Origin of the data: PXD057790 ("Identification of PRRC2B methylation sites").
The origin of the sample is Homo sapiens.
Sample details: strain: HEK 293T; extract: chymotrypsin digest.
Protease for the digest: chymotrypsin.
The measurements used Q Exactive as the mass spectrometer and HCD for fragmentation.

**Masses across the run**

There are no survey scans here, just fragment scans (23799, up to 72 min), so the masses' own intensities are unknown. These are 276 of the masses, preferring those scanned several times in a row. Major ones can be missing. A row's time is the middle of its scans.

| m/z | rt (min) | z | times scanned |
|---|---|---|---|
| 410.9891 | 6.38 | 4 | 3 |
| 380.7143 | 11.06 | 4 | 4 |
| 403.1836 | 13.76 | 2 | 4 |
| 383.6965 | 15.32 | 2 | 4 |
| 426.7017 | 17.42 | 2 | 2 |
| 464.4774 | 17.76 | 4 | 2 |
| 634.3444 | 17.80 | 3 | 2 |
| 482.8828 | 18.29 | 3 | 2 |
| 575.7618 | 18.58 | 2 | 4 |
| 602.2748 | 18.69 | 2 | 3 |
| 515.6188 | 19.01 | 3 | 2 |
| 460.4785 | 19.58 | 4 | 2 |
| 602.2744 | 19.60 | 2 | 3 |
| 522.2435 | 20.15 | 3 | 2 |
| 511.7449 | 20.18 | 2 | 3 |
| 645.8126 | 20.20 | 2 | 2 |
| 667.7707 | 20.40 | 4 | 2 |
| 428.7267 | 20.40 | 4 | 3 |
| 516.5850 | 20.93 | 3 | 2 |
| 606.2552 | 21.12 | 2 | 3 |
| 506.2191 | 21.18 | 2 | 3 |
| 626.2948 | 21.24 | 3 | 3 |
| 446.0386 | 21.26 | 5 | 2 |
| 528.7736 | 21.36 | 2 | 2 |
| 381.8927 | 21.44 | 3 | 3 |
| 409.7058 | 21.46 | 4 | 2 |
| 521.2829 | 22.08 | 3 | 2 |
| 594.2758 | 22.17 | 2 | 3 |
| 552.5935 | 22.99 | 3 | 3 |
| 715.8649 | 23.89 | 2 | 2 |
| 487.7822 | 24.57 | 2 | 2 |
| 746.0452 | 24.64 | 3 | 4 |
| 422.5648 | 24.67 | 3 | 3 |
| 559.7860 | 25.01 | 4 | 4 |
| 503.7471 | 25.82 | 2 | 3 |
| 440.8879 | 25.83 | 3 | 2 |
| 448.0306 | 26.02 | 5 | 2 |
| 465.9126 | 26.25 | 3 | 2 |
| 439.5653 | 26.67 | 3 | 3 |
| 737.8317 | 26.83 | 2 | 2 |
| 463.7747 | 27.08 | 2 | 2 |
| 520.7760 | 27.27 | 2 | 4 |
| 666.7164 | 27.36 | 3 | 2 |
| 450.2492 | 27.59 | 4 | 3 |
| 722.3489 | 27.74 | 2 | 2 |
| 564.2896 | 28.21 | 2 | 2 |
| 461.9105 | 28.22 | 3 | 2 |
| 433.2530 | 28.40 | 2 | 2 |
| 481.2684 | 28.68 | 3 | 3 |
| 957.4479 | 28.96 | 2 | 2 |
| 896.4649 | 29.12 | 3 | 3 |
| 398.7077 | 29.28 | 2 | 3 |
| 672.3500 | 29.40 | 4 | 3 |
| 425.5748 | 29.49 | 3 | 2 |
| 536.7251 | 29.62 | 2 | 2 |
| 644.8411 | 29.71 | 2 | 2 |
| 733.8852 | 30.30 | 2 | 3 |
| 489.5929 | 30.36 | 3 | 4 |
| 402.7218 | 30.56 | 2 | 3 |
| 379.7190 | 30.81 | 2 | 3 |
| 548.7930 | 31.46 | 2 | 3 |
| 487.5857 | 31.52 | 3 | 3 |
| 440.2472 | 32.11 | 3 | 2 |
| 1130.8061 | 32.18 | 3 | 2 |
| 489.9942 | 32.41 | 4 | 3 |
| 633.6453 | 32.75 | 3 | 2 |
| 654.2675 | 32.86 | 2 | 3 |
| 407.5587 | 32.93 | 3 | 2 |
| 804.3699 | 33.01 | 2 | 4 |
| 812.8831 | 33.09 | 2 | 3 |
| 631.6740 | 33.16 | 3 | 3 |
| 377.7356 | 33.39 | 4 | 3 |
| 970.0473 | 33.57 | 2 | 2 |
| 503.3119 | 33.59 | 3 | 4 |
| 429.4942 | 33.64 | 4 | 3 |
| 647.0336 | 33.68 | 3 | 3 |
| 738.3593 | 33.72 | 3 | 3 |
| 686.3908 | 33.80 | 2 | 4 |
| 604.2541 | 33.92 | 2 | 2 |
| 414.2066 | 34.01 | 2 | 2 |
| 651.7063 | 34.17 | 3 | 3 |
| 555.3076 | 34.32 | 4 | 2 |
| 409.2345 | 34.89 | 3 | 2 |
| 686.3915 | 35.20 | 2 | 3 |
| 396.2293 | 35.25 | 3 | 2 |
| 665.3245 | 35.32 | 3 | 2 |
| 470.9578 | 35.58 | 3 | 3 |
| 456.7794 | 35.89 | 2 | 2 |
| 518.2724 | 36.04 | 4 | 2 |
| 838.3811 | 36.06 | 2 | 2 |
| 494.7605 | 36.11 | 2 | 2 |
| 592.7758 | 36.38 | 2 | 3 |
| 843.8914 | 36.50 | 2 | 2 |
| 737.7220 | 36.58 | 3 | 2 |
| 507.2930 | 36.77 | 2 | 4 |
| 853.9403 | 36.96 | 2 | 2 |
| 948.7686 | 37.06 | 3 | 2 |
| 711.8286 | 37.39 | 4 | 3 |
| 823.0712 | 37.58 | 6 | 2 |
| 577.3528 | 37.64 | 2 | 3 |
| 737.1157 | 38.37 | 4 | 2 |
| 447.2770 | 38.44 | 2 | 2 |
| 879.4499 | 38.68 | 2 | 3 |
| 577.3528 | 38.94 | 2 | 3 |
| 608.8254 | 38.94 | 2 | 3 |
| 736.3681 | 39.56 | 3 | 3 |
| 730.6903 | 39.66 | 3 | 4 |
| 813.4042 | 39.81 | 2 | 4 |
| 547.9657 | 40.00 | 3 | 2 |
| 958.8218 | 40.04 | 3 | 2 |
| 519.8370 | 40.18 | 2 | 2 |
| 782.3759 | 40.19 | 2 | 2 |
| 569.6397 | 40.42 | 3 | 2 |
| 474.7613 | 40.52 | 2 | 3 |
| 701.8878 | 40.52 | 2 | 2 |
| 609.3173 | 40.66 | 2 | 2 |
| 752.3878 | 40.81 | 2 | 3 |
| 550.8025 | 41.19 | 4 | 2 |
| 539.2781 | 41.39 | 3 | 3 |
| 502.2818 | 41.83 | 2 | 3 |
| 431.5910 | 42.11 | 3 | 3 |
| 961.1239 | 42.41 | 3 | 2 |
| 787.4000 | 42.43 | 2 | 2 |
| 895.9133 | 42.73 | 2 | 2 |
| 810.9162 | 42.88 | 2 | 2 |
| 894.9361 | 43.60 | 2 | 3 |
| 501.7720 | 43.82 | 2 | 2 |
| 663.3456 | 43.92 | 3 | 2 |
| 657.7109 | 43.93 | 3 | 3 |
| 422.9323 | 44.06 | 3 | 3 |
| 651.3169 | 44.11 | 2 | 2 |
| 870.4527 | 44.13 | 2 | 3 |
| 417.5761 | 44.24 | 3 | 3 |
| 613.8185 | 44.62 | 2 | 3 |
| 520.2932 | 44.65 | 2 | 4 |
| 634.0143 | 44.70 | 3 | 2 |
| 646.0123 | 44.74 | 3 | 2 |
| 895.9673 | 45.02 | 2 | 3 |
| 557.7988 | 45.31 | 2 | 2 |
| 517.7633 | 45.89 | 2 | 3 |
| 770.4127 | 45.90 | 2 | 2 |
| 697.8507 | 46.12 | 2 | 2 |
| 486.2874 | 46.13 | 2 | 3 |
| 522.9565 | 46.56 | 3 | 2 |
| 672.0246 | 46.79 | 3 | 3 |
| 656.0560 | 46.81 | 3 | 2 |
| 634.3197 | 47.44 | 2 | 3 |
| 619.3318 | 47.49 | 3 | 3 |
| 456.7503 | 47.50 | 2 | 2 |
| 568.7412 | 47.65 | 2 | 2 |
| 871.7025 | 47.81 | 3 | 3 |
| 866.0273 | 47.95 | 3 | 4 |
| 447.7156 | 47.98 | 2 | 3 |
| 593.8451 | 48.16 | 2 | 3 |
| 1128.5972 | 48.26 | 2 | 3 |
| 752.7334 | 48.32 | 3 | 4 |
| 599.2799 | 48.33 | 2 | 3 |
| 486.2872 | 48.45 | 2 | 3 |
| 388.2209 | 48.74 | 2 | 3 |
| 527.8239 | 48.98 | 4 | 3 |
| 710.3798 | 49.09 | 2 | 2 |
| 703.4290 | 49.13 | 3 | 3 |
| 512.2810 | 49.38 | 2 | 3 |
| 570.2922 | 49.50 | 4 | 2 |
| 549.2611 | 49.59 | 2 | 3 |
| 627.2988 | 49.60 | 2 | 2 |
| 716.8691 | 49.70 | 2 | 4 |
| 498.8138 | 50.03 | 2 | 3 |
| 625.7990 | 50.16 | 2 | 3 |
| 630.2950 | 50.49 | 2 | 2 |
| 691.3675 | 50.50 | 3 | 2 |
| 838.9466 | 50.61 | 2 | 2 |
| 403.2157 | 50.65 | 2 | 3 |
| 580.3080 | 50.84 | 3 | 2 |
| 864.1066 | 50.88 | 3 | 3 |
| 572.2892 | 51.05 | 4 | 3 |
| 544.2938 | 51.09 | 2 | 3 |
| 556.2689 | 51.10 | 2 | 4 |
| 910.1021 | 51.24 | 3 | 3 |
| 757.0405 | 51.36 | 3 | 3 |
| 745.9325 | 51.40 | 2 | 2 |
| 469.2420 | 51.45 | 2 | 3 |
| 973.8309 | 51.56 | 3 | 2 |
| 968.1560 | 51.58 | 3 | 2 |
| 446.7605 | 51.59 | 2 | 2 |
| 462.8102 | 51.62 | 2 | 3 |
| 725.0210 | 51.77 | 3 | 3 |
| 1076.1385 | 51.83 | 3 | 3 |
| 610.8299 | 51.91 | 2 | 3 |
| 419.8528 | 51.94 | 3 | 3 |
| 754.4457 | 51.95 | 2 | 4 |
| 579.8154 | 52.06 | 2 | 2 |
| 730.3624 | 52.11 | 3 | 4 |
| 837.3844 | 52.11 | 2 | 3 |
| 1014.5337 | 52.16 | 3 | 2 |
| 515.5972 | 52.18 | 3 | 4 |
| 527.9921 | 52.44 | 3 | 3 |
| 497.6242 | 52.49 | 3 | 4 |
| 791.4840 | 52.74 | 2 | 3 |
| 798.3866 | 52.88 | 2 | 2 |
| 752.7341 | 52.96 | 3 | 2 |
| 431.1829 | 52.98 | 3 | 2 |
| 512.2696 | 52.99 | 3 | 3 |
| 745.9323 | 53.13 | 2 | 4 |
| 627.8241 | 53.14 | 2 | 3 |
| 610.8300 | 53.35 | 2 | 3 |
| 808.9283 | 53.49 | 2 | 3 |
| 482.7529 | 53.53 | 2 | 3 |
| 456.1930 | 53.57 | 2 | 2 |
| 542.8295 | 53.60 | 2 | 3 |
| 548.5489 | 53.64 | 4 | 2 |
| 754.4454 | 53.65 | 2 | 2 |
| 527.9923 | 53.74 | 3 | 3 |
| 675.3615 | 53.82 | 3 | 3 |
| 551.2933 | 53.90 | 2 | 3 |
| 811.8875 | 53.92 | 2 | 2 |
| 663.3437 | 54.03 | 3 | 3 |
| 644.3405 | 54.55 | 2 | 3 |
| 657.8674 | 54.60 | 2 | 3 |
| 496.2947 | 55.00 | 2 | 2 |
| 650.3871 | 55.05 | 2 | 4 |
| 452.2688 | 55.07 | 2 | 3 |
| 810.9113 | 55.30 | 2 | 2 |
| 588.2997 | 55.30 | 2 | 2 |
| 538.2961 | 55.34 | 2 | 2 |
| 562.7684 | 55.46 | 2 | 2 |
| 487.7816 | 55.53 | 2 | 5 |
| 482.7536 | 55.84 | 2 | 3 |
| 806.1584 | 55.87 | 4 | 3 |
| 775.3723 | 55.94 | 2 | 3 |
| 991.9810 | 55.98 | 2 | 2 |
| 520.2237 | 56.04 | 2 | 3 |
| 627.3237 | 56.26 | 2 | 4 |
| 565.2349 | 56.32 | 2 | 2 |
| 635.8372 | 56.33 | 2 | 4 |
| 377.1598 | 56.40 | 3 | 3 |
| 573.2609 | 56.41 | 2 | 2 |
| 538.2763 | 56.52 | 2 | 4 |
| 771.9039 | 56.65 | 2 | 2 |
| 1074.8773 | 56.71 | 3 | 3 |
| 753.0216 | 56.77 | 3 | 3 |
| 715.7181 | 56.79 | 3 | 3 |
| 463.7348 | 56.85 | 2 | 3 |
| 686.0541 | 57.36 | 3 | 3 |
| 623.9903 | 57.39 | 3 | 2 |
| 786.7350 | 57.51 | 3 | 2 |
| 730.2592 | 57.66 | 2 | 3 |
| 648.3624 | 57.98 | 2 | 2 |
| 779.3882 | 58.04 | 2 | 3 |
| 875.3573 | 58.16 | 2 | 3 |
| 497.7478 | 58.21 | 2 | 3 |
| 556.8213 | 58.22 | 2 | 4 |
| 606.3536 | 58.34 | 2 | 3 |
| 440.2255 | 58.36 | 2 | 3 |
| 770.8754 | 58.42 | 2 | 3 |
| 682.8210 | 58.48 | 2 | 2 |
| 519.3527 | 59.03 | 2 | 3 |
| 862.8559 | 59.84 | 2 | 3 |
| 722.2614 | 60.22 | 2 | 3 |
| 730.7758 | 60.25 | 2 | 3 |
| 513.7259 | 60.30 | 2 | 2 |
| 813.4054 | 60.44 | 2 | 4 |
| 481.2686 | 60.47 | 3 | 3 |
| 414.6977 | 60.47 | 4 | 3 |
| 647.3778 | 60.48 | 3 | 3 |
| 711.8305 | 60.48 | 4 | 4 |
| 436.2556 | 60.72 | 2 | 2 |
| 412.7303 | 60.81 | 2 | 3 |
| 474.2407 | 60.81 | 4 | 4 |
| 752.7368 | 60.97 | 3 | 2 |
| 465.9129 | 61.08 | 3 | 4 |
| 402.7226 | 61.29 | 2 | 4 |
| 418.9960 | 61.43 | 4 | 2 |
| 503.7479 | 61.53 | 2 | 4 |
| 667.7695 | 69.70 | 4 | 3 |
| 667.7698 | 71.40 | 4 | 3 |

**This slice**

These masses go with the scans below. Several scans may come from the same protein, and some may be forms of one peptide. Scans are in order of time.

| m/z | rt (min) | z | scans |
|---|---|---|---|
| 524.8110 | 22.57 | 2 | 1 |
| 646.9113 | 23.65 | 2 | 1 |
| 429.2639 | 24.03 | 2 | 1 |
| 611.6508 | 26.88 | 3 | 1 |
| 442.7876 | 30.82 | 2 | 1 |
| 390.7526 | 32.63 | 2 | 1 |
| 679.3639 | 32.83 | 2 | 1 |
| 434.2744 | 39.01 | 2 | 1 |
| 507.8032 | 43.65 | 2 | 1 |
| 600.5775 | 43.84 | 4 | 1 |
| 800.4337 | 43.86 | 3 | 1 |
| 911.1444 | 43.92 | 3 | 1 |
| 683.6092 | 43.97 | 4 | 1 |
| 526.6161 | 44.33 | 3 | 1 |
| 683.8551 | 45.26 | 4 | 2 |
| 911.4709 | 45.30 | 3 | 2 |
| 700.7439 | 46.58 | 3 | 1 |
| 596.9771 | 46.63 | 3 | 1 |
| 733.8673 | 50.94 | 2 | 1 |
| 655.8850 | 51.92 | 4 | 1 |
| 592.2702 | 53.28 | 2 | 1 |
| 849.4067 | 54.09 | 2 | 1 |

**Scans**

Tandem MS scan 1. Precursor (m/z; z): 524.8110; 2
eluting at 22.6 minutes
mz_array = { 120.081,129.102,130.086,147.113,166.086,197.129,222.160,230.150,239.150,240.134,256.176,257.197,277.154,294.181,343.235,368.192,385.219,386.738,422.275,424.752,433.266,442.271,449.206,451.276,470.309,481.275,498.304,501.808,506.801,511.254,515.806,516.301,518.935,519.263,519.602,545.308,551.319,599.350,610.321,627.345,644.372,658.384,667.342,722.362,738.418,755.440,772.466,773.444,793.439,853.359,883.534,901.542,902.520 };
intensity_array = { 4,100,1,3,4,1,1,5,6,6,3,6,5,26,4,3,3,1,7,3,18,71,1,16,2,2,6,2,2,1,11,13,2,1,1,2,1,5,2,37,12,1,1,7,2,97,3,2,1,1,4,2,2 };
Candidates, best first:
#1 VRELEKKF, probability 0.99
Source protein: Small ribosomal subunit protein eS7 (RPS7, P62081)
Peak annotations: 755.440 is b6; 442.271 is b7²⁺; 627.345 is b5; 294.181 is y2; 433.266 is b7-H2O²⁺; 516.301 is precursor-NH3²⁺; 515.806 is precursor-H2O²⁺; 422.275 is y3; 257.197 is internal KK; 498.304 is b4; 239.150 is b2-NH3; 277.154 is y2-NH3; 599.350 is a5; 120.081 is imm F; 883.534 is b7; 166.086 is y1; 368.192 is b3-NH3; 385.219 is b3; 256.176 is b2; 738.418 is b6-NH3; 470.309 is a4; 610.321 is b5-NH3; 481.275 is b4-NH3; 551.319 is y4; 793.439 is y6

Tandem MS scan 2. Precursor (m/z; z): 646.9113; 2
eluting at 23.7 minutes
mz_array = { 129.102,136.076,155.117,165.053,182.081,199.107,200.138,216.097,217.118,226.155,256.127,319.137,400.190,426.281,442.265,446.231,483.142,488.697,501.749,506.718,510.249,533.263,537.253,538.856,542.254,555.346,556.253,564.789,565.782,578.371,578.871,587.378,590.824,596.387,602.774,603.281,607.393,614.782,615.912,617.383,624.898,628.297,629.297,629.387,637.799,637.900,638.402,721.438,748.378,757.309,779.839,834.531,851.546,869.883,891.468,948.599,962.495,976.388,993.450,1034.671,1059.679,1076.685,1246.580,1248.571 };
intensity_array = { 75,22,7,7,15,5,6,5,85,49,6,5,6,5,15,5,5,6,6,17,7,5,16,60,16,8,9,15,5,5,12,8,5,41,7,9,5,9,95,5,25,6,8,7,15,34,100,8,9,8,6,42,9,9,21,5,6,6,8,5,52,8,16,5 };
Candidates, best first:
#1 IAQRRILPKPT, probability 0.99
Source protein: Small ribosomal subunit protein eS7 (RPS7, P62081)
Peak annotations: 638.402 is precursor-NH3²⁺; 217.118 is y2; 538.856 is b9²⁺; 1059.679 is b9-NH3; 226.155 is internal PK; 834.531 is b7-NH3; 637.900 is precursor-H2O²⁺; 442.265 is y4; 578.871 is b10-NH3²⁺; 851.546 is b7; 587.378 is b10²⁺; 555.346 is y5; 721.438 is b6-NH3; 1076.685 is b9; 426.281 is b7²⁺; 948.599 is b8; 199.107 is y2-H2O; 578.371 is b10-H2O²⁺

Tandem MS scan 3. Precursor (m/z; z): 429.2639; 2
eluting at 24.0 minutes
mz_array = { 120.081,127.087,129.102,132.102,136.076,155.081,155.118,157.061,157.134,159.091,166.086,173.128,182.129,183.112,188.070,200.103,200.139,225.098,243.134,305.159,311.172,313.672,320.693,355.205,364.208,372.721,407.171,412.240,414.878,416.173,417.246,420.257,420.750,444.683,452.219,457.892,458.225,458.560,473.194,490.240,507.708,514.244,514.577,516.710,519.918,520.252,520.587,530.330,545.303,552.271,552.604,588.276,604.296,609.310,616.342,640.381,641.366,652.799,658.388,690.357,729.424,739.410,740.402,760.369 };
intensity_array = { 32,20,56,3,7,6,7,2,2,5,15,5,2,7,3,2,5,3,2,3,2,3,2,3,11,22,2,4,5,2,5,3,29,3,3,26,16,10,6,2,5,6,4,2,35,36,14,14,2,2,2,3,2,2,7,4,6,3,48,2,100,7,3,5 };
Candidates, best first:
#1 KAQLREL, probability 0.99
Source protein: Small ribosomal subunit protein eS7 (RPS7, P62081)
Peak annotations: 729.424 is y6; 658.388 is y5; 420.750 is precursor-NH3²⁺; 530.330 is y4; 183.112 is b2-NH3; 641.366 is y5-NH3; 417.246 is y3; 200.139 is b2; 640.381 is y5-H2O; 355.205 is b6-NH3²⁺; 420.257 is precursor-H2O²⁺; 132.102 is y1; 182.129 is b2-H2O; 320.693 is y5-H2O²⁺; 311.172 is b3-NH3; 243.134 is y2-H2O

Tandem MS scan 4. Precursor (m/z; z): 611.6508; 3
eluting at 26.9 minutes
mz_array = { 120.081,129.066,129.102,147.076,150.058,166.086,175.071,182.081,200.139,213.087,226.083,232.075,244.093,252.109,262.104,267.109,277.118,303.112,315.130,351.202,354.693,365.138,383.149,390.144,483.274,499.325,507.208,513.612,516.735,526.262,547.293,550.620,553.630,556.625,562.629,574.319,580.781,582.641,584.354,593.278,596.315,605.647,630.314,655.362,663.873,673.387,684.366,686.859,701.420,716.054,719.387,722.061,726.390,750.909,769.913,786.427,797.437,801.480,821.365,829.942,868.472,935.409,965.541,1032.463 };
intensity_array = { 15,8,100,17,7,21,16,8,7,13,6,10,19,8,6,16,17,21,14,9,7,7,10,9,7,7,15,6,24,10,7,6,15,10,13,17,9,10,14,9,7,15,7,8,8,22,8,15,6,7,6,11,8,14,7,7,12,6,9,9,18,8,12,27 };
Candidates, best first:
#1 SSSAKIVKPNGEKPDEF, probability 0.99
Source protein: Small ribosomal subunit protein eS7 (RPS7, P62081)
Peak annotations: 1032.463 is y9; 516.735 is y9²⁺; 673.387 is b7; 166.086 is y1; 244.093 is b3-H2O; 147.076 is a2; 574.319 is b6; 277.118 is y2-H2O; 175.071 is b2; 553.630 is y15³⁺; 120.081 is imm F; 605.647 is precursor-H2O³⁺; 507.208 is y4; 686.859 is y12²⁺; 315.130 is b4-H2O; 750.909 is y13²⁺; 213.087 is internal PD; 526.262 is internal PNGEK; 582.641 is y16³⁺; 580.781 is y10²⁺; 821.365 is y7; 829.942 is y15²⁺; 935.409 is y8; 663.873 is b13²⁺; 655.362 is b13-NH3²⁺; 769.913 is b15²⁺; 200.139 is internal AK; 630.314 is y11²⁺; 786.427 is y14²⁺; 801.480 is b8; 262.104 is b3

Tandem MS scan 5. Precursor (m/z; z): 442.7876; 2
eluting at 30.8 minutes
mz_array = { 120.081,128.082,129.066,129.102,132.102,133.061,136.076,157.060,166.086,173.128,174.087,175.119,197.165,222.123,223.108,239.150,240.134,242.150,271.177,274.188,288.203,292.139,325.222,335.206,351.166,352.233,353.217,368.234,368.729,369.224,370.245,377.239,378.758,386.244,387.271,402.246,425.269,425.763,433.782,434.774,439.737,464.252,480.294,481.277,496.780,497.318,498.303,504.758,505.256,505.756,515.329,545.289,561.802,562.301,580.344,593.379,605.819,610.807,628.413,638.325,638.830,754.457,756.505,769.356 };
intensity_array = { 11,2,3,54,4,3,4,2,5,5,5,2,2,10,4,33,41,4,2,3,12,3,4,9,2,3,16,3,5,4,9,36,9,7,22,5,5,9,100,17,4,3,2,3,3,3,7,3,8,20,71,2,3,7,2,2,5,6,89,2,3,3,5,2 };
Candidates, best first:
#1 QKIQVRL, probability 0.99
Source protein: Small ribosomal subunit protein eS7 (RPS7, P62081)
Peak annotations: 433.782 is precursor-H2O²⁺; 628.413 is y5; 515.329 is y4; 240.134 is b2-NH3; 377.239 is b6²⁺; 239.150 is b2-H2O; 387.271 is y3; 353.217 is b3-NH3; 288.203 is y2; 378.758 is y6²⁺; 370.245 is b3; 498.303 is b4; 368.729 is b6-NH3²⁺; 756.505 is y6; 132.102 is y1; 242.150 is internal IQ; 481.277 is b4-NH3; 497.318 is y4-H2O; 352.233 is b3-H2O; 368.234 is b6-H2O²⁺; 580.344 is b5-NH3; 480.294 is b4-H2O; 271.177 is y2-NH3

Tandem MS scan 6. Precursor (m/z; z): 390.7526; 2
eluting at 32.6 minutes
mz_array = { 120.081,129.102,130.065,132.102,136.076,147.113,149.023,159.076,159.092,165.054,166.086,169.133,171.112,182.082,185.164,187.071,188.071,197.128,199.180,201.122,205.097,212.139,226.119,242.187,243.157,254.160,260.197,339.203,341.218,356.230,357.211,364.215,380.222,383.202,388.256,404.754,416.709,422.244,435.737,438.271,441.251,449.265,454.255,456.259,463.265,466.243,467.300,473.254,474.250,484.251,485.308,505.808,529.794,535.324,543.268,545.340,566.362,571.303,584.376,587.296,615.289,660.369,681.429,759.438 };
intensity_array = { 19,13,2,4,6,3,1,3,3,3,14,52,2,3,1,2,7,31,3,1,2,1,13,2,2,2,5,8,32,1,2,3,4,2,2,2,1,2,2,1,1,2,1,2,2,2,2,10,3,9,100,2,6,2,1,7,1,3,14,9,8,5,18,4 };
Candidates, best first:
#1 VPVPQLK, probability 0.99
Source protein: Small ribosomal subunit protein eS7 (RPS7, P62081)
Peak annotations: 485.308 is y4; 169.133 is a2; 341.218 is y6²⁺; 197.128 is b2; 681.429 is y6; 584.376 is y5; 129.102 is y1-H2O; 226.119 is internal PQ; 339.203 is internal PQL; 260.197 is y2; 147.113 is y1; 243.157 is y4²⁺; 535.324 is internal PVPQL; 388.256 is y3; 242.187 is y2-H2O; 467.300 is y4-H2O; 438.271 is internal VPQL

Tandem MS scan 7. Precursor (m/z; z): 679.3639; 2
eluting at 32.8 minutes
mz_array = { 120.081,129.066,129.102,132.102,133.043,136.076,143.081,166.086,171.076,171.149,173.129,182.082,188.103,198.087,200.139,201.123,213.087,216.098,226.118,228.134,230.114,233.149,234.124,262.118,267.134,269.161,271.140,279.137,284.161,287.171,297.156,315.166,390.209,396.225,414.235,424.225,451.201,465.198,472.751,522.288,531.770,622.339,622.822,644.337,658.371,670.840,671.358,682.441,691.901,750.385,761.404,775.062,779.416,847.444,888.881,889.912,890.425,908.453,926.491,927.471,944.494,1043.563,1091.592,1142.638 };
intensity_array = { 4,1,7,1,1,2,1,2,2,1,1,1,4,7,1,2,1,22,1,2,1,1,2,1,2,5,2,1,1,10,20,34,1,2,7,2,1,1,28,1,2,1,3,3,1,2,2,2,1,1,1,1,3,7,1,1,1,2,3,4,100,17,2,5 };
Candidates, best first:
#1 NTVVPPQRQATF, probability 0.99
Source protein: Translocon-associated protein subunit alpha (SSR1, P43307)
Peak annotations: 944.494 is y8; 315.166 is b3; 472.751 is y8²⁺; 216.098 is b2; 297.156 is b3-H2O; 1043.563 is y9; 287.171 is a3; 414.235 is b4; 198.087 is b2-H2O; 847.444 is y7; 1142.638 is y10; 927.471 is y8-NH3; 188.103 is a2; 120.081 is imm F; 926.491 is y8-H2O; 424.225 is y7²⁺; 166.086 is y1; 267.134 is y2; 201.123 is internal TV; 396.225 is b4-H2O; 1091.592 is b10; 226.118 is internal PQ; 173.129 is internal TV-CO; 750.385 is y6; 522.288 is y9²⁺

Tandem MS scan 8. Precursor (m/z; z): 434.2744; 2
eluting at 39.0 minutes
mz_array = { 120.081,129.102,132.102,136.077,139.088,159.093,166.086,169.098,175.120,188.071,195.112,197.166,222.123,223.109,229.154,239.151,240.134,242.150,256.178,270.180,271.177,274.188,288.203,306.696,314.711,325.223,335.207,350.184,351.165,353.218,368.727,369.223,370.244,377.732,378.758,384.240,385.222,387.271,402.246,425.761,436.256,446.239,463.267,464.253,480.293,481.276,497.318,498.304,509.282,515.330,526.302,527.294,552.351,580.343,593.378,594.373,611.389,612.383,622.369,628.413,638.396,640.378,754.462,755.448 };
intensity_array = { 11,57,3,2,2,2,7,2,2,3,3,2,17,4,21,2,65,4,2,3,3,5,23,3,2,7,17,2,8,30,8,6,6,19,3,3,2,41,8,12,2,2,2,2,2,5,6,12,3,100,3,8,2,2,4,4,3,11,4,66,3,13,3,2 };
Against scan 5, the neutral mass is about 17.03 Da lighter. Recurring here: scan 5's y1, y2, y3, y4, y5 and y6²⁺. Moved by the same mass, divided by the ion's charge: scan 5's b3 to 353.218, b4 to 481.276, b6²⁺ to 368.727.
Candidates, best first:
#1 [Gln->pyro-Glu]-QKIQVRL, probability 0.99
Source protein: Small ribosomal subunit protein eS7 (RPS7, P62081)
Peak annotations: 515.330 is y4; 628.413 is y5; 240.134 is b2; 387.271 is y3; 353.218 is b3; 288.203 is y2; 335.207 is b3-H2O; 222.123 is b2-H2O; 425.761 is precursor-NH3²⁺; 498.304 is y4-NH3; 368.727 is b6²⁺; 325.223 is a3; 370.244 is y3-NH3; 497.318 is y4-H2O; 481.276 is b4; 223.109 is b2-NH3; 242.150 is internal IQ; 271.177 is y2-NH3; 132.102 is y1; 611.389 is y5-NH3; 378.758 is y6²⁺; 256.178 is internal VR; 580.343 is b5; 552.351 is a5; 464.253 is b4-NH3; 314.711 is y5²⁺; 463.267 is b4-H2O

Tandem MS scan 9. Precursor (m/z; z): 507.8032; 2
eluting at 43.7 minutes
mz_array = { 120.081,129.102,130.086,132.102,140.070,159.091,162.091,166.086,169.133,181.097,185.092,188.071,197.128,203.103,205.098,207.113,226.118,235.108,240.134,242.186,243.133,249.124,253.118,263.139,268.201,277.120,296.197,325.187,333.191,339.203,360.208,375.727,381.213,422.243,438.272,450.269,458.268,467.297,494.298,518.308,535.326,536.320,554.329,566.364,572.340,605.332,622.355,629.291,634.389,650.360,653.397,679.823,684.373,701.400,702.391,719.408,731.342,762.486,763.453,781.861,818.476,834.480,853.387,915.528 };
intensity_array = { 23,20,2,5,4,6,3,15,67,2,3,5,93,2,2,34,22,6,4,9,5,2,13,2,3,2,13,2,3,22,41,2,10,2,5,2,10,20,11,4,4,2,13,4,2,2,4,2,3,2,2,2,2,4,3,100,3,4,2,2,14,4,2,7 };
Relative to scan 6, this peptide measures about 234.10 Da heavier. Recurring here: that scan's b2. Shifted by that mass, divided by the ion's charge: that scan's y1 to 381.213 (y3 here), y2 to 494.298 (y4 here), y3 to 622.355 (y5 here), y4 to 719.408 (y6 here), y4²⁺ to 360.208 (y6²⁺ here).
Candidates, best first:
#1 VPVPQLKSF, probability 0.99
Source protein: Small ribosomal subunit protein eS7 (RPS7, P62081)
Peak annotations: 719.408 is y6; 197.128 is b2; 169.133 is a2; 360.208 is y6²⁺; 120.081 is imm F; 339.203 is internal PQL; 226.118 is internal PQ; 467.297 is internal PQLK; 166.086 is y1; 818.476 is y7; 296.197 is b3; 253.118 is y2; 554.329 is internal PQLKS; 494.298 is y4; 458.268 is y8²⁺; 381.213 is y3; 242.186 is internal LK; 915.528 is y8; 235.108 is y2-H2O; 438.272 is internal VPQL; 701.400 is y6-H2O; 622.355 is y5; 535.326 is internal PVPQL; 762.486 is b7; 268.201 is a3; 634.389 is b6; 605.332 is y5-NH3; 325.187 is internal VPQ

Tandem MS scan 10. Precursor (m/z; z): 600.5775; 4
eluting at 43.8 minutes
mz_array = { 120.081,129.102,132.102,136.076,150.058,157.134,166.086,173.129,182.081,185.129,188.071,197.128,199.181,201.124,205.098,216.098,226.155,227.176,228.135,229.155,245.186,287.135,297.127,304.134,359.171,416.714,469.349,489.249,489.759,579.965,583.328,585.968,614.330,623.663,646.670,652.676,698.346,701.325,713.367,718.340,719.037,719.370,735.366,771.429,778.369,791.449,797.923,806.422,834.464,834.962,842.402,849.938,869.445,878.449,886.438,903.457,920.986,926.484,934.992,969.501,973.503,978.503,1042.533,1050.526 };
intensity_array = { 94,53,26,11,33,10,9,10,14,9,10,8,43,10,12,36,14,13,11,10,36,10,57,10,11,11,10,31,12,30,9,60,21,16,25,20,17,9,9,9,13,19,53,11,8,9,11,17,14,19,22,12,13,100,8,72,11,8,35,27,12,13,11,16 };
Candidates, best first:
#1 KIVKPNGEKPDEFESGISQALL, probability 0.90
Source protein: Small ribosomal subunit protein eS7 (RPS7, P62081)
Peak annotations: 878.449 is b16²⁺; 120.081 is imm F; 585.968 is b16³⁺; 245.186 is y2; 934.992 is b17²⁺; 969.501 is b18-H2O²⁺; 132.102 is y1; 652.676 is b18³⁺; 719.370 is b20³⁺ isotope; 806.422 is b14²⁺; 623.663 is b17³⁺; 978.503 is b18²⁺; 227.176 is y2-H2O; 719.037 is b20³⁺; 869.445 is b16-H2O²⁺; 849.938 is b15²⁺; 1042.533 is b19²⁺; 771.429 is y8-NH3; 469.349 is b4; 287.135 is internal SQA; 926.484 is b17-NH3²⁺

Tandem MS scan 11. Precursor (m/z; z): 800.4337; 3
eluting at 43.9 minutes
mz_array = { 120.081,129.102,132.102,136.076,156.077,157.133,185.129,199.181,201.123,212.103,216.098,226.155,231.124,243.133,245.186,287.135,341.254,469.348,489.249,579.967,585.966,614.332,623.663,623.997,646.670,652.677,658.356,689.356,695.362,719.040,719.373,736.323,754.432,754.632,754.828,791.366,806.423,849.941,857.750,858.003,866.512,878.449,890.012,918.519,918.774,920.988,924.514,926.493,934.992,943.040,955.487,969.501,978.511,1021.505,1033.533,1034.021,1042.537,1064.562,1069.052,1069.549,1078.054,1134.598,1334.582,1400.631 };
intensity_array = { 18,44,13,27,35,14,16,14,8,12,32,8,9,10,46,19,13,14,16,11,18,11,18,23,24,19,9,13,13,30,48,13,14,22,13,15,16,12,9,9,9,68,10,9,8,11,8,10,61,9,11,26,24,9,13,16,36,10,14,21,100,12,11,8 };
Same neutral mass as scan 10, at another charge and at about the same time. The peaks in common include scan 10's b14²⁺, b15²⁺, b16²⁺, b17²⁺, b18²⁺, b19²⁺, y1 and y2.
Candidates, best first:
#1 KIVKPNGEKPDEFESGISQALL, probability 0.99
Source protein: Small ribosomal subunit protein eS7 (RPS7, P62081)
Peak annotations: 1078.054 is b20²⁺; 878.449 is b16²⁺; 934.992 is b17²⁺; 245.186 is y2; 1042.537 is b19²⁺; 216.098 is internal SQ; 969.501 is b18-H2O²⁺; 978.511 is b18²⁺; 1069.549 is b20-NH3²⁺; 287.135 is internal SQA; 120.081 is imm F; 185.129 is internal AL; 806.423 is b14²⁺; 1034.021 is b19-NH3²⁺; 469.348 is b4; 157.133 is internal AL-CO; 1069.052 is b20-H2O²⁺; 132.102 is y1; 341.254 is b3; 1033.533 is b19-H2O²⁺; 1134.598 is b21²⁺; 849.941 is b15²⁺; 212.103 is internal PN; 1064.562 is y10; 866.512 is b8; 1021.505 is y19-NH3²⁺; 226.155 is internal KP; 201.123 is internal IS

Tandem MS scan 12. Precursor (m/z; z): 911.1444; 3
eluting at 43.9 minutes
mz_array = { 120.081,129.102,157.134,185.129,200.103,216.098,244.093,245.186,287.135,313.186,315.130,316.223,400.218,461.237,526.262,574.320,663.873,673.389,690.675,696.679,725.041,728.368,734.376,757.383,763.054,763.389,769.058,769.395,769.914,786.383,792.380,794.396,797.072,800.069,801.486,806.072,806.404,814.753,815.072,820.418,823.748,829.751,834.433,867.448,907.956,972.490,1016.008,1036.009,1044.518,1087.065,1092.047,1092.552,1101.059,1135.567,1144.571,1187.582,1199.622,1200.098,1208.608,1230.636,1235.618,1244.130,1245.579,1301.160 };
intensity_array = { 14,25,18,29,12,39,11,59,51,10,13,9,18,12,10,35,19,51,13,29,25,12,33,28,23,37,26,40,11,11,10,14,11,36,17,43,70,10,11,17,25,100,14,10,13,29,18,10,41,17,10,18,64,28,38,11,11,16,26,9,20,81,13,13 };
Compared with scan 10, the neutral mass is about 332.13 Da heavier. Recurring here: that scan's y2. Moved by the same mass, divided by the ion's charge: scan 10's b4 to 801.486 (b8 here), b14²⁺ to 972.490 (b18²⁺ here), b15²⁺ to 1016.008 (b19²⁺ here), b16²⁺ to 1044.518 (b20²⁺ here), b17²⁺ to 1101.059 (b21²⁺ here).
Candidates, best first:
#1 SSSAKIVKPNGEKPDEFESGISQALL, probability 0.99
Source protein: Small ribosomal subunit protein eS7 (RPS7, P62081)
Peak annotations: 1244.130 is b24²⁺; 1101.059 is b21²⁺; 245.186 is y2; 287.135 is internal SQA; 673.389 is b7; 1044.518 is b20²⁺; 216.098 is internal SQ; 1144.571 is b22²⁺; 574.320 is b6; 972.490 is b18²⁺; 185.129 is internal AL; 1135.567 is b22-H2O²⁺; 1208.608 is b23²⁺; 1235.618 is b24-NH3²⁺; 663.873 is b13²⁺; 400.218 is internal ISQA; 157.134 is internal AL-CO; 1016.008 is b19²⁺; 1092.552 is b21-NH3²⁺; 801.486 is b8; 1200.098 is b23-NH3²⁺; 120.081 is imm F; 834.433 is b16²⁺; 315.130 is b4-H2O; 200.103 is internal QA; 461.237 is b5; 244.093 is b3-H2O; 769.914 is b15²⁺; 526.262 is internal PNGEK; 1036.009 is b20-NH3²⁺; 1092.047 is b21-H2O²⁺; 313.186 is internal QAL; 316.223 is y3

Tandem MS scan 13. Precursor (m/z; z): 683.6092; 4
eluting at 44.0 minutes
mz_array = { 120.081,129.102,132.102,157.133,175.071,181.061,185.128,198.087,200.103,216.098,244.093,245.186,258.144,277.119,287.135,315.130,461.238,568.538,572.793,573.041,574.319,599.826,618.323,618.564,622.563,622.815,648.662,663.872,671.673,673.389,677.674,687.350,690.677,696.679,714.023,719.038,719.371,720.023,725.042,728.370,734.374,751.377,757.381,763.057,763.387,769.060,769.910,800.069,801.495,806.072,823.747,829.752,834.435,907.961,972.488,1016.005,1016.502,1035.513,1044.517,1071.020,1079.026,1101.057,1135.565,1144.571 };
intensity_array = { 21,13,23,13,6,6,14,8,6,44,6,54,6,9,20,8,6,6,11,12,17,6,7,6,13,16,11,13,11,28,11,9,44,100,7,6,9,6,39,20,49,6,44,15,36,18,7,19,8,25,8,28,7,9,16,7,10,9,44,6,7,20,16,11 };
Same neutral mass as scan 12, at another charge and at about the same time. Shared peaks include scan 12's b15²⁺, b16²⁺, b18²⁺, b19²⁺, b20²⁺, b21²⁺, b22²⁺ and y2.
Candidates, best first:
#1 SSSAKIVKPNGEKPDEFESGISQALL, probability 0.99
Source protein: Small ribosomal subunit protein eS7 (RPS7, P62081)
Peak annotations: 696.679 is b20³⁺; 245.186 is y2; 734.374 is b21³⁺; 216.098 is internal SQ; 1044.517 is b20²⁺; 763.387 is b22³⁺; 829.752 is b24³⁺; 673.389 is b7; 806.072 is b23³⁺; 132.102 is y1; 120.081 is imm F; 1101.057 is b21²⁺; 287.135 is internal SQA; 574.319 is b6; 972.488 is b18²⁺; 1135.565 is b22-H2O²⁺; 185.128 is internal AL; 157.133 is internal AL-CO; 663.872 is b13²⁺; 1144.571 is b22²⁺; 677.674 is b19³⁺; 648.662 is b18³⁺; 1016.502 is b19²⁺ isotope; 1035.513 is b20-H2O²⁺; 907.961 is b17²⁺; 277.119 is internal EF; 198.087 is internal SQ-H2O; 315.130 is b4-H2O; 834.435 is b16²⁺; 1016.005 is b19²⁺; 769.910 is b15²⁺; 175.071 is b2; 244.093 is b3-H2O; 258.144 is internal EK; 599.826 is b12²⁺; 461.238 is b5; 200.103 is internal QA

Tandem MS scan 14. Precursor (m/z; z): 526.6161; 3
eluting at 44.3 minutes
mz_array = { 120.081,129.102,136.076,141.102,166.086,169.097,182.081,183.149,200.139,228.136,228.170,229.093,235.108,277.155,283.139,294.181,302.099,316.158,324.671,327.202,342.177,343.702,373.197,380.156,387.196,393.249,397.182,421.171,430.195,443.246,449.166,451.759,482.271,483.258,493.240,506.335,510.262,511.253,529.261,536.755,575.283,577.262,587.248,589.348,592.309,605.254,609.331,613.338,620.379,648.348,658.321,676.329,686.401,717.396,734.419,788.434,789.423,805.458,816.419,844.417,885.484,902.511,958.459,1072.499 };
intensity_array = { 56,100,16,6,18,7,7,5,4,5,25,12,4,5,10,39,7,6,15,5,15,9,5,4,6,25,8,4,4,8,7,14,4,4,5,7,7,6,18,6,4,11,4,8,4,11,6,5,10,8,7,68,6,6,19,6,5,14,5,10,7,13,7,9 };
Candidates, best first:
#1 VKGEDFPANNIVKF, probability 0.98
Source protein: Translocon-associated protein subunit alpha (SSR1, P43307)
Peak annotations: 676.329 is b6; 120.081 is imm F; 294.181 is y2; 228.170 is b2; 393.249 is y3; 734.419 is y6; 529.261 is b5; 166.086 is y1; 342.177 is internal NNI; 451.759 is y8²⁺; 805.458 is y7; 902.511 is y8; 229.093 is internal NN; 283.139 is internal PAN; 620.379 is y5; 844.417 is b8; 1072.499 is b10; 443.246 is y8-NH3²⁺; 397.182 is internal PANN; 658.321 is b6-H2O; 958.459 is b9; 506.335 is y4; 302.099 is internal GED; 449.166 is internal GEDF; 885.484 is y8-NH3; 169.097 is internal PA; 141.102 is internal PA-CO; 387.196 is b7²⁺; 609.331 is internal PANNIV; 788.434 is y7-NH3; 717.396 is y6-NH3; 511.253 is b5-H2O; 536.755 is b10²⁺; 228.136 is internal NI; 327.202 is internal NIV; 816.419 is a8; 277.155 is y2-NH3; 789.423 is precursor²⁺; 200.139 is internal NI-CO; 430.195 is internal KGED

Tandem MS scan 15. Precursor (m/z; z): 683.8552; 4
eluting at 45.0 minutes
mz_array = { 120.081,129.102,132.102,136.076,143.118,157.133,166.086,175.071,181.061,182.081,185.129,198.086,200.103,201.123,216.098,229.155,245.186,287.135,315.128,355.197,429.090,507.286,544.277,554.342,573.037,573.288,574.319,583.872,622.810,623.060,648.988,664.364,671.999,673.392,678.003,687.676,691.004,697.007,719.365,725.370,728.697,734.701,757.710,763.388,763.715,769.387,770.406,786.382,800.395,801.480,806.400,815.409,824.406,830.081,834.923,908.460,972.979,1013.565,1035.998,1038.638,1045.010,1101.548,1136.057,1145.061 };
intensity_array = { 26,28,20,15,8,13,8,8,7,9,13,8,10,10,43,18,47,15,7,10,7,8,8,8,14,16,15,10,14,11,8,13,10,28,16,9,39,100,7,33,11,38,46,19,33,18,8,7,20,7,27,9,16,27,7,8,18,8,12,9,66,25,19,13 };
Compared with scan 12, the neutral mass is about 0.98 Da heavier. Recurring here: that scan's b6, b7, b8 and y2. Moved by the same mass, divided by the ion's charge: that scan's b13²⁺ to 664.364, b15²⁺ to 770.406, b16²⁺ to 834.923, b18²⁺ to 972.979, b20²⁺ to 1045.010.
Candidates, best first:
#1 SSSAKIVKPN[Deamidated]GEKPDEFESGISQALL, probability 0.98
Source protein: Small ribosomal subunit protein eS7 (RPS7, P62081)
Peak annotations: 697.007 is b20³⁺; 1045.010 is b20²⁺; 245.186 is y2; 216.098 is internal SQ; 734.701 is b21³⁺; 763.715 is b22³⁺; 673.392 is b7; 830.081 is b24³⁺; 806.400 is b23³⁺; 120.081 is imm F; 1101.548 is b21²⁺; 132.102 is y1; 1136.057 is b22-H2O²⁺; 972.979 is b18²⁺; 678.003 is b19³⁺; 287.135 is internal SQA; 574.319 is b6; 185.129 is internal AL; 157.133 is internal AL-CO; 1145.061 is b22²⁺; 664.364 is b13²⁺; 1035.998 is b20-H2O²⁺; 355.197 is internal EKP; 200.103 is internal QA; 201.123 is internal IS; 198.086 is internal SQ-H2O; 507.286 is b10²⁺; 648.988 is b18³⁺; 1013.565 is b10; 908.460 is b17²⁺; 770.406 is b15²⁺; 175.071 is b2; 801.480 is b8; 315.128 is b4-H2O; 834.923 is b16²⁺

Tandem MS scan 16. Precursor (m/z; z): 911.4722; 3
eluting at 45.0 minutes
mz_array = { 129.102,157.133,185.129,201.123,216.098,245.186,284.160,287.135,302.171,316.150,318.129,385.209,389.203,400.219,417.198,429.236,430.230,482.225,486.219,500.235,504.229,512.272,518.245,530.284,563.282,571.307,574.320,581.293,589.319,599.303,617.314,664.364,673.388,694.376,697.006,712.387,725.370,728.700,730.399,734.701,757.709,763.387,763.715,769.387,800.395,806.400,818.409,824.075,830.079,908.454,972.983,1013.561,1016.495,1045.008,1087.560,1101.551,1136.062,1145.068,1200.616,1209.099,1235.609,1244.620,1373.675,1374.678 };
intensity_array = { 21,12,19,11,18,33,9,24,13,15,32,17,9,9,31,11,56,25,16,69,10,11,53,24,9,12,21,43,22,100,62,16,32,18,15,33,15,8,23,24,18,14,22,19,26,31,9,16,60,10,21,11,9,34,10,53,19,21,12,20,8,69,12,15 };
The same neutral mass as scan 15, in a different charge state and at about the same time. The peaks in common include scan 15's b10, b13²⁺, b17²⁺, b18²⁺, b20²⁺, b21²⁺, b22²⁺ and y2.
Candidates, best first:
#1 SSSAKIVKPN[Deamidated]GEKPDEFESGISQALL, probability 0.95
Source protein: Small ribosomal subunit protein eS7 (RPS7, P62081)
Peak annotations: 1244.620 is b24²⁺; 1101.551 is b21²⁺; 1045.008 is b20²⁺; 245.186 is y2; 673.388 is b7; 287.135 is internal SQA; 972.983 is b18²⁺; 1145.068 is b22²⁺; 574.320 is b6; 1209.099 is b23²⁺; 1136.062 is b22-H2O²⁺; 664.364 is b13²⁺; 1013.561 is b10; 908.454 is b17²⁺; 400.219 is internal ISQA; 1016.495 is b19²⁺; 1235.609 is b24-H2O²⁺

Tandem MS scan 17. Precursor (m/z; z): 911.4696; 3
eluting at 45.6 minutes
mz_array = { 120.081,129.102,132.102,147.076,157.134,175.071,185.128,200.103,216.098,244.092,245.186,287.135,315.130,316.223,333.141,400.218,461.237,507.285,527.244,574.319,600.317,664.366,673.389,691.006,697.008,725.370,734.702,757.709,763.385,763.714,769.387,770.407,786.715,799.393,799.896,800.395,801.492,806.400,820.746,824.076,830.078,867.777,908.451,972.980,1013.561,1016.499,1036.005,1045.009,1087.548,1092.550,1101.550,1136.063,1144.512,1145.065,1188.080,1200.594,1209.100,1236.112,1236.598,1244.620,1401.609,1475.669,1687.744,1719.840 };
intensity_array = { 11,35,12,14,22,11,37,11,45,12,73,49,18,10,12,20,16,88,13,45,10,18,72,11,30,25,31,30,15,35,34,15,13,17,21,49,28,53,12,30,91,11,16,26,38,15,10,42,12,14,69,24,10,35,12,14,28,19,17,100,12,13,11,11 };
The same neutral mass as scan 15, at another charge. The peaks in common include scan 15's b15²⁺, b17²⁺, b18²⁺, b20²⁺, b21²⁺, b22²⁺, y1 and y2.
Candidates, best first:
#1 SSSAKIVKPN[Deamidated]GEKPDEFESGISQALL, probability 0.98
Source protein: Small ribosomal subunit protein eS7 (RPS7, P62081)
Peak annotations: 1244.620 is b24²⁺; 507.285 is b10²⁺; 245.186 is y2; 673.389 is b7; 1101.550 is b21²⁺; 287.135 is internal SQA; 216.098 is internal SQ; 574.319 is b6; 1045.009 is b20²⁺; 1013.561 is b10; 185.128 is internal AL; 1145.065 is b22²⁺; 1209.100 is b23²⁺; 972.980 is b18²⁺; 1136.063 is b22-H2O²⁺; 157.134 is internal AL-CO; 400.218 is internal ISQA; 1236.112 is b24-NH3²⁺; 315.130 is b4-H2O; 664.366 is b13²⁺; 908.451 is b17²⁺; 461.237 is b5; 1016.499 is b19²⁺; 770.407 is b15²⁺; 1092.550 is b21-H2O²⁺; 147.076 is a2; 527.244 is internal PN[Deamidated]GEK; 244.092 is b3-H2O; 132.102 is y1; 333.141 is b4; 175.071 is b2; 120.081 is imm F; 200.103 is internal QA; 1719.840 is y16; 316.223 is y3; 1036.005 is b20-H2O²⁺; 600.317 is b12²⁺

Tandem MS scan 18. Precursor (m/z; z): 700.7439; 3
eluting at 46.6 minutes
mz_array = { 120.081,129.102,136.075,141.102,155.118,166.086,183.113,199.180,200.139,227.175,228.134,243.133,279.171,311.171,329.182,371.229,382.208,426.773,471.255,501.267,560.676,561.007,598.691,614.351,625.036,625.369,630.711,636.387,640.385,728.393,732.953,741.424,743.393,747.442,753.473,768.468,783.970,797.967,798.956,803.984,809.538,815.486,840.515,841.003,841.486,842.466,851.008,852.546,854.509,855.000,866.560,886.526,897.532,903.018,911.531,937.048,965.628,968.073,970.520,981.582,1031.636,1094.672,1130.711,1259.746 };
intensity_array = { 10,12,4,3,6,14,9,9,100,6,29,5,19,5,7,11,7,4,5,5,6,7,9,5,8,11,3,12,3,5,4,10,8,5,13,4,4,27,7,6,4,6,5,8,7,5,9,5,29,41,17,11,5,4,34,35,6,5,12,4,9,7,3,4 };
Candidates, best first:
#1 NITAAKEIEVGGGRKAIIIF, probability 0.99
Source protein: Small ribosomal subunit protein eS7 (RPS7, P62081)
Peak annotations: 200.139 is a2; 937.048 is y18²⁺; 911.531 is b18²⁺; 228.134 is b2; 279.171 is y2; 166.086 is y1; 970.520 is b9; 371.229 is internal KEI; 625.369 is y18³⁺ isotope; 886.526 is y17²⁺; 120.081 is imm F; 851.008 is y16²⁺; 1031.636 is y10; 199.180 is internal II-CO; 625.036 is y18³⁺; 841.486 is b8; 382.208 is b4-H2O; 329.182 is b3; 227.175 is internal II; 815.486 is y15²⁺; 728.393 is b7; 471.255 is b5; 243.133 is internal EI; 311.171 is b3-H2O; 968.073 is b19²⁺; 903.018 is b18-NH3²⁺; 1259.746 is y12; 1130.711 is y11

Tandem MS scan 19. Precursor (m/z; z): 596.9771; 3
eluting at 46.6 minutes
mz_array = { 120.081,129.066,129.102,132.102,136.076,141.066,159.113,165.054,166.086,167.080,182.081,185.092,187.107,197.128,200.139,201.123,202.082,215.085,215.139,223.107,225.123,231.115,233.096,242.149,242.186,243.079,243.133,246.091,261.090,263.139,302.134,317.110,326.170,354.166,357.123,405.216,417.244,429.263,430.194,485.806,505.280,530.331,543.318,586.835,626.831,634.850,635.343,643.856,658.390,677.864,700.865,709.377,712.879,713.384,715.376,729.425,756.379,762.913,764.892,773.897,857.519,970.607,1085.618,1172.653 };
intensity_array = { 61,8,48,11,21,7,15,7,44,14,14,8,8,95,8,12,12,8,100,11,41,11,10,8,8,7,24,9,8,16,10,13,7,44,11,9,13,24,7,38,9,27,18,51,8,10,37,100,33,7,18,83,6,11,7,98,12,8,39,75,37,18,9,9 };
Against scan 3, this peptide measures about 931.40 Da heavier. Shared peaks include scan 3's y1, y3, y4, y5 and y6.
Candidates, best first:
#1 ELEMNSDLKAQLREL, probability 0.99
Source protein: Small ribosomal subunit protein eS7 (RPS7, P62081)
Peak annotations: 215.139 is a2; 643.856 is y11²⁺; 729.425 is y6; 709.377 is y12²⁺; 773.897 is y13²⁺; 586.835 is y10²⁺; 354.166 is b3-H2O; 225.123 is b2-H2O; 764.892 is b13²⁺; 485.806 is y8²⁺; 857.519 is y7; 635.343 is y11-NH3²⁺; 658.390 is y5; 530.331 is y4; 243.133 is b2; 429.263 is y7²⁺; 543.318 is y9²⁺; 700.865 is y12-NH3²⁺; 970.607 is y8; 317.110 is internal NSD; 417.244 is y3; 756.379 is b13-NH3²⁺; 202.082 is internal NS; 132.102 is y1; 634.850 is y11-H2O²⁺; 233.096 is internal EM-CO; 1172.653 is y10; 246.091 is internal MN; 200.139 is internal KA; 242.149 is internal QL; 261.090 is internal EM; 242.186 is internal LK; 243.079 is internal EM-H2O; 430.194 is internal NSDL

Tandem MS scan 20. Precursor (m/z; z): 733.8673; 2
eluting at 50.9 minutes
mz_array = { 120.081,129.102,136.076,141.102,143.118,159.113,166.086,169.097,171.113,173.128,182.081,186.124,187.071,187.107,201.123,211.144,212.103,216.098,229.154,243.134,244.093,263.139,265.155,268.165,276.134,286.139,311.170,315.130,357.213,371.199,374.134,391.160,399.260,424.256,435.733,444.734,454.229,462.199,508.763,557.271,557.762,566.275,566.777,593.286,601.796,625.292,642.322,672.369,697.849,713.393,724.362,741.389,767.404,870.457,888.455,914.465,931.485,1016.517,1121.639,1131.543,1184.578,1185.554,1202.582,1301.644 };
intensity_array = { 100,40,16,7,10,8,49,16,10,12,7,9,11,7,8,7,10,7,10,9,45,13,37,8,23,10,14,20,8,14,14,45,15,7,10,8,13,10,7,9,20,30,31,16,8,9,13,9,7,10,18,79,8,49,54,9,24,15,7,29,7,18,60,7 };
Candidates, best first:
#1 KDLNGNVFQDAVF, probability 0.99
Source protein: Translocon-associated protein subunit alpha (SSR1, P43307)
Peak annotations: 120.081 is imm F; 741.389 is b7; 1202.582 is b11; 888.455 is b8; 166.086 is y1; 391.160 is internal FQD; 244.093 is internal QD; 265.155 is y2; 566.777 is b10²⁺ isotope; 566.275 is b10²⁺; 1131.543 is b10; 276.134 is internal FQ; 315.130 is internal QDA; 557.762 is b10-NH3²⁺; 724.362 is b7-NH3; 1185.554 is b11-NH3; 593.286 is b11-NH3²⁺; 1016.517 is b9; 371.199 is b7²⁺; 642.322 is b6; 454.229 is b4-NH3; 187.071 is internal DA; 462.199 is internal FQDA; 143.118 is internal AV-CO; 286.139 is internal DAV; 171.113 is internal AV; 713.393 is a7; 625.292 is b6-NH3; 557.271 is b10-H2O²⁺; 357.213 is b3; 444.734 is b8²⁺; 601.796 is b11²⁺; 1301.644 is b12; 216.098 is internal QD-CO; 1184.578 is b11-H2O; 508.763 is b9²⁺

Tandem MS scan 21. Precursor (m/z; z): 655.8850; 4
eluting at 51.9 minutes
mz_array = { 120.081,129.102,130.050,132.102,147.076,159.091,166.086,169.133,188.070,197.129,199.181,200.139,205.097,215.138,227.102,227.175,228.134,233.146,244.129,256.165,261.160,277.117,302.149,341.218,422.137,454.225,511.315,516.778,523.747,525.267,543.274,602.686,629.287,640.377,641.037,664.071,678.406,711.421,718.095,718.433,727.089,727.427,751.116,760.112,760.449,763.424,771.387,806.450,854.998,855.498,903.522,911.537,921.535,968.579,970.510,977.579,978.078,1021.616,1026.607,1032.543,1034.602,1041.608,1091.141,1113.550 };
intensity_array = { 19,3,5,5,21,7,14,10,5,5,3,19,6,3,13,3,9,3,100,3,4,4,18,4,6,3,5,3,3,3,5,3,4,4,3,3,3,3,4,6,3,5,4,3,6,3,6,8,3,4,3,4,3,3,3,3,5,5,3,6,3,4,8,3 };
Candidates, best first:
#1 NITAAKEIEVGGGRKAIIIFVPVPQ, probability 0.90
Source protein: Small ribosomal subunit protein eS7 (RPS7, P62081)
Peak annotations: 244.129 is y2; 147.076 is y1; 200.139 is a2; 120.081 is imm F; 227.102 is y2-NH3; 169.133 is internal VP-CO; 228.134 is b2; 1091.141 is b21²⁺; 760.449 is b22³⁺ isotope; 197.129 is internal VP; 130.050 is y1-NH3; 261.160 is internal IF; 1041.608 is b20²⁺; 911.537 is b18²⁺; 227.175 is internal II; 760.112 is b22³⁺; 215.138 is internal IT; 199.181 is internal II-CO; 454.225 is b5-NH3

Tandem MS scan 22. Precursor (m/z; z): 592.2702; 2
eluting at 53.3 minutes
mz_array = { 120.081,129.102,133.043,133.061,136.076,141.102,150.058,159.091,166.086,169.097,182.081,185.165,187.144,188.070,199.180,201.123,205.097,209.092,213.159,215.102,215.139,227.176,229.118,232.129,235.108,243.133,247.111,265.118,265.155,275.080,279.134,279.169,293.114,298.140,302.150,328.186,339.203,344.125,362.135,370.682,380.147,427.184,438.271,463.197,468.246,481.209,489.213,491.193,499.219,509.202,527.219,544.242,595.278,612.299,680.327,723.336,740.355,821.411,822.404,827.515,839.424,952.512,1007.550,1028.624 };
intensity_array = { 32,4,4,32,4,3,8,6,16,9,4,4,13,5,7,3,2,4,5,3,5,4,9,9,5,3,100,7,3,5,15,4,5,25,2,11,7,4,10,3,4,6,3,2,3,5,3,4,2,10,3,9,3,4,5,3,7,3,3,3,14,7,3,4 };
Candidates, best first:
#1 EYSFIPAEPM, probability 0.99
Source protein: Translocon-associated protein subunit alpha (SSR1, P43307)
Peak annotations: 247.111 is y2; 120.081 is imm F; 298.140 is internal PAE; 362.135 is b3-H2O; 509.202 is b4-H2O; 544.242 is y5; 150.058 is y1; 265.118 is a2; 293.114 is b2; 380.147 is b3; 136.076 is imm Y; 527.219 is b4; 499.219 is a4

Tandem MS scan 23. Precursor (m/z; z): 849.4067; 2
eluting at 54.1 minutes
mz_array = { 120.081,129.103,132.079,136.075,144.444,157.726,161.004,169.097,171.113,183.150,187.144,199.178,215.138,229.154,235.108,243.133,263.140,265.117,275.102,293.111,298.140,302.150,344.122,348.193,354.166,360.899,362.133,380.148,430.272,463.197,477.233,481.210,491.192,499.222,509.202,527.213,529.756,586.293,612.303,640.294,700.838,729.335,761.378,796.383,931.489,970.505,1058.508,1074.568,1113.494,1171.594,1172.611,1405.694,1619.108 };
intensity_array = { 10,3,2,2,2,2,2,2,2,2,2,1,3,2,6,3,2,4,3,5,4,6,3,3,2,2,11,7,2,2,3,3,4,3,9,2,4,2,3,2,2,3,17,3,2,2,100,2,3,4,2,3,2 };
Compared with scan 22, this peptide measures about 514.27 Da heavier. The peaks in common include that scan's b2, b3 and b4. Moved by the same mass: scan 22's y2 to 761.378 (y7 here), y5 to 1058.508 (y10 here).
Candidates, best first:
#1 EYSFIPAEPMGGRPF, probability 0.90
Source protein: Translocon-associated protein subunit alpha (SSR1, P43307)
Peak annotations: 1058.508 is y10; 761.378 is y7; 362.133 is b3-H2O; 120.081 is imm F; 509.202 is b4-H2O; 380.148 is b3; 235.108 is internal SF; 293.111 is b2; 298.140 is internal PAE; 529.756 is y10²⁺; 1171.594 is y11; 265.117 is a2; 1405.694 is y13; 612.303 is a5; 499.222 is a4; 348.193 is internal SFI; 275.102 is b2-H2O; 136.075 is imm Y; 640.294 is b5; 586.293 is y11²⁺; 527.213 is b4; 169.097 is internal PA; 263.140 is y2

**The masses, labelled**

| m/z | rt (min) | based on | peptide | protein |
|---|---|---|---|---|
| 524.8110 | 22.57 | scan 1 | VRELEKKF | RPS7 |
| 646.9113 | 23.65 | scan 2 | IAQRRILPKPT | RPS7 |
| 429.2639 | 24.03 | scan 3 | KAQLREL | RPS7 |
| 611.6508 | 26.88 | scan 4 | SSSAKIVKPNGEKPDEF | RPS7 |
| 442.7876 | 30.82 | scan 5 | QKIQVRL | RPS7 |
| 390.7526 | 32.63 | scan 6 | VPVPQLK | RPS7 |
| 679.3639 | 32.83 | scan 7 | NTVVPPQRQATF | SSR1 |
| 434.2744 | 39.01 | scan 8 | [Gln->pyro-Glu]-QKIQVRL | RPS7 |
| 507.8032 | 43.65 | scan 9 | VPVPQLKSF | RPS7 |
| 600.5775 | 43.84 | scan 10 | KIVKPNGEKPDEFESGISQALL | RPS7 |
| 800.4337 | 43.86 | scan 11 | KIVKPNGEKPDEFESGISQALL | RPS7 |
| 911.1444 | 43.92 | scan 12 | SSSAKIVKPNGEKPDEFESGISQALL | RPS7 |
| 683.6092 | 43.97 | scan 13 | SSSAKIVKPNGEKPDEFESGISQALL | RPS7 |
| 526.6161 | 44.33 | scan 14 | VKGEDFPANNIVKF | SSR1 |
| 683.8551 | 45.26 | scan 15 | SSSAKIVKPN[Deamidated]GEKPDEFESGISQALL | RPS7 |
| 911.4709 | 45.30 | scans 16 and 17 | SSSAKIVKPN[Deamidated]GEKPDEFESGISQALL | RPS7 |
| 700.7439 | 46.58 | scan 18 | NITAAKEIEVGGGRKAIIIF | RPS7 |
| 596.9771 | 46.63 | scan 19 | ELEMNSDLKAQLREL | RPS7 |
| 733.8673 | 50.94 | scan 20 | KDLNGNVFQDAVF | SSR1 |
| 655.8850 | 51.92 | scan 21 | NITAAKEIEVGGGRKAIIIFVPVPQ | RPS7 |
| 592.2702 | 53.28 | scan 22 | EYSFIPAEPM | SSR1 |
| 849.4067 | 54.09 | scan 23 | EYSFIPAEPMGGRPF | SSR1 |

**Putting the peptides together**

- Scans 1, 2, 3, 4, 5, 6, 8, 9, 10, 11, 12, 13, 15, 16, 17, 18, 19 and 21: 12 peptides of Small ribosomal subunit protein eS7 (RPS7, P62081). These scans cover residues 3-87 and 95-105 of its 194 residues.
- Scans 7, 14, 20, 22 and 23: 5 peptides of Translocon-associated protein subunit alpha (SSR1, P43307). These scans cover residues 90-103, 143-169 and 178-190 of its 286 residues.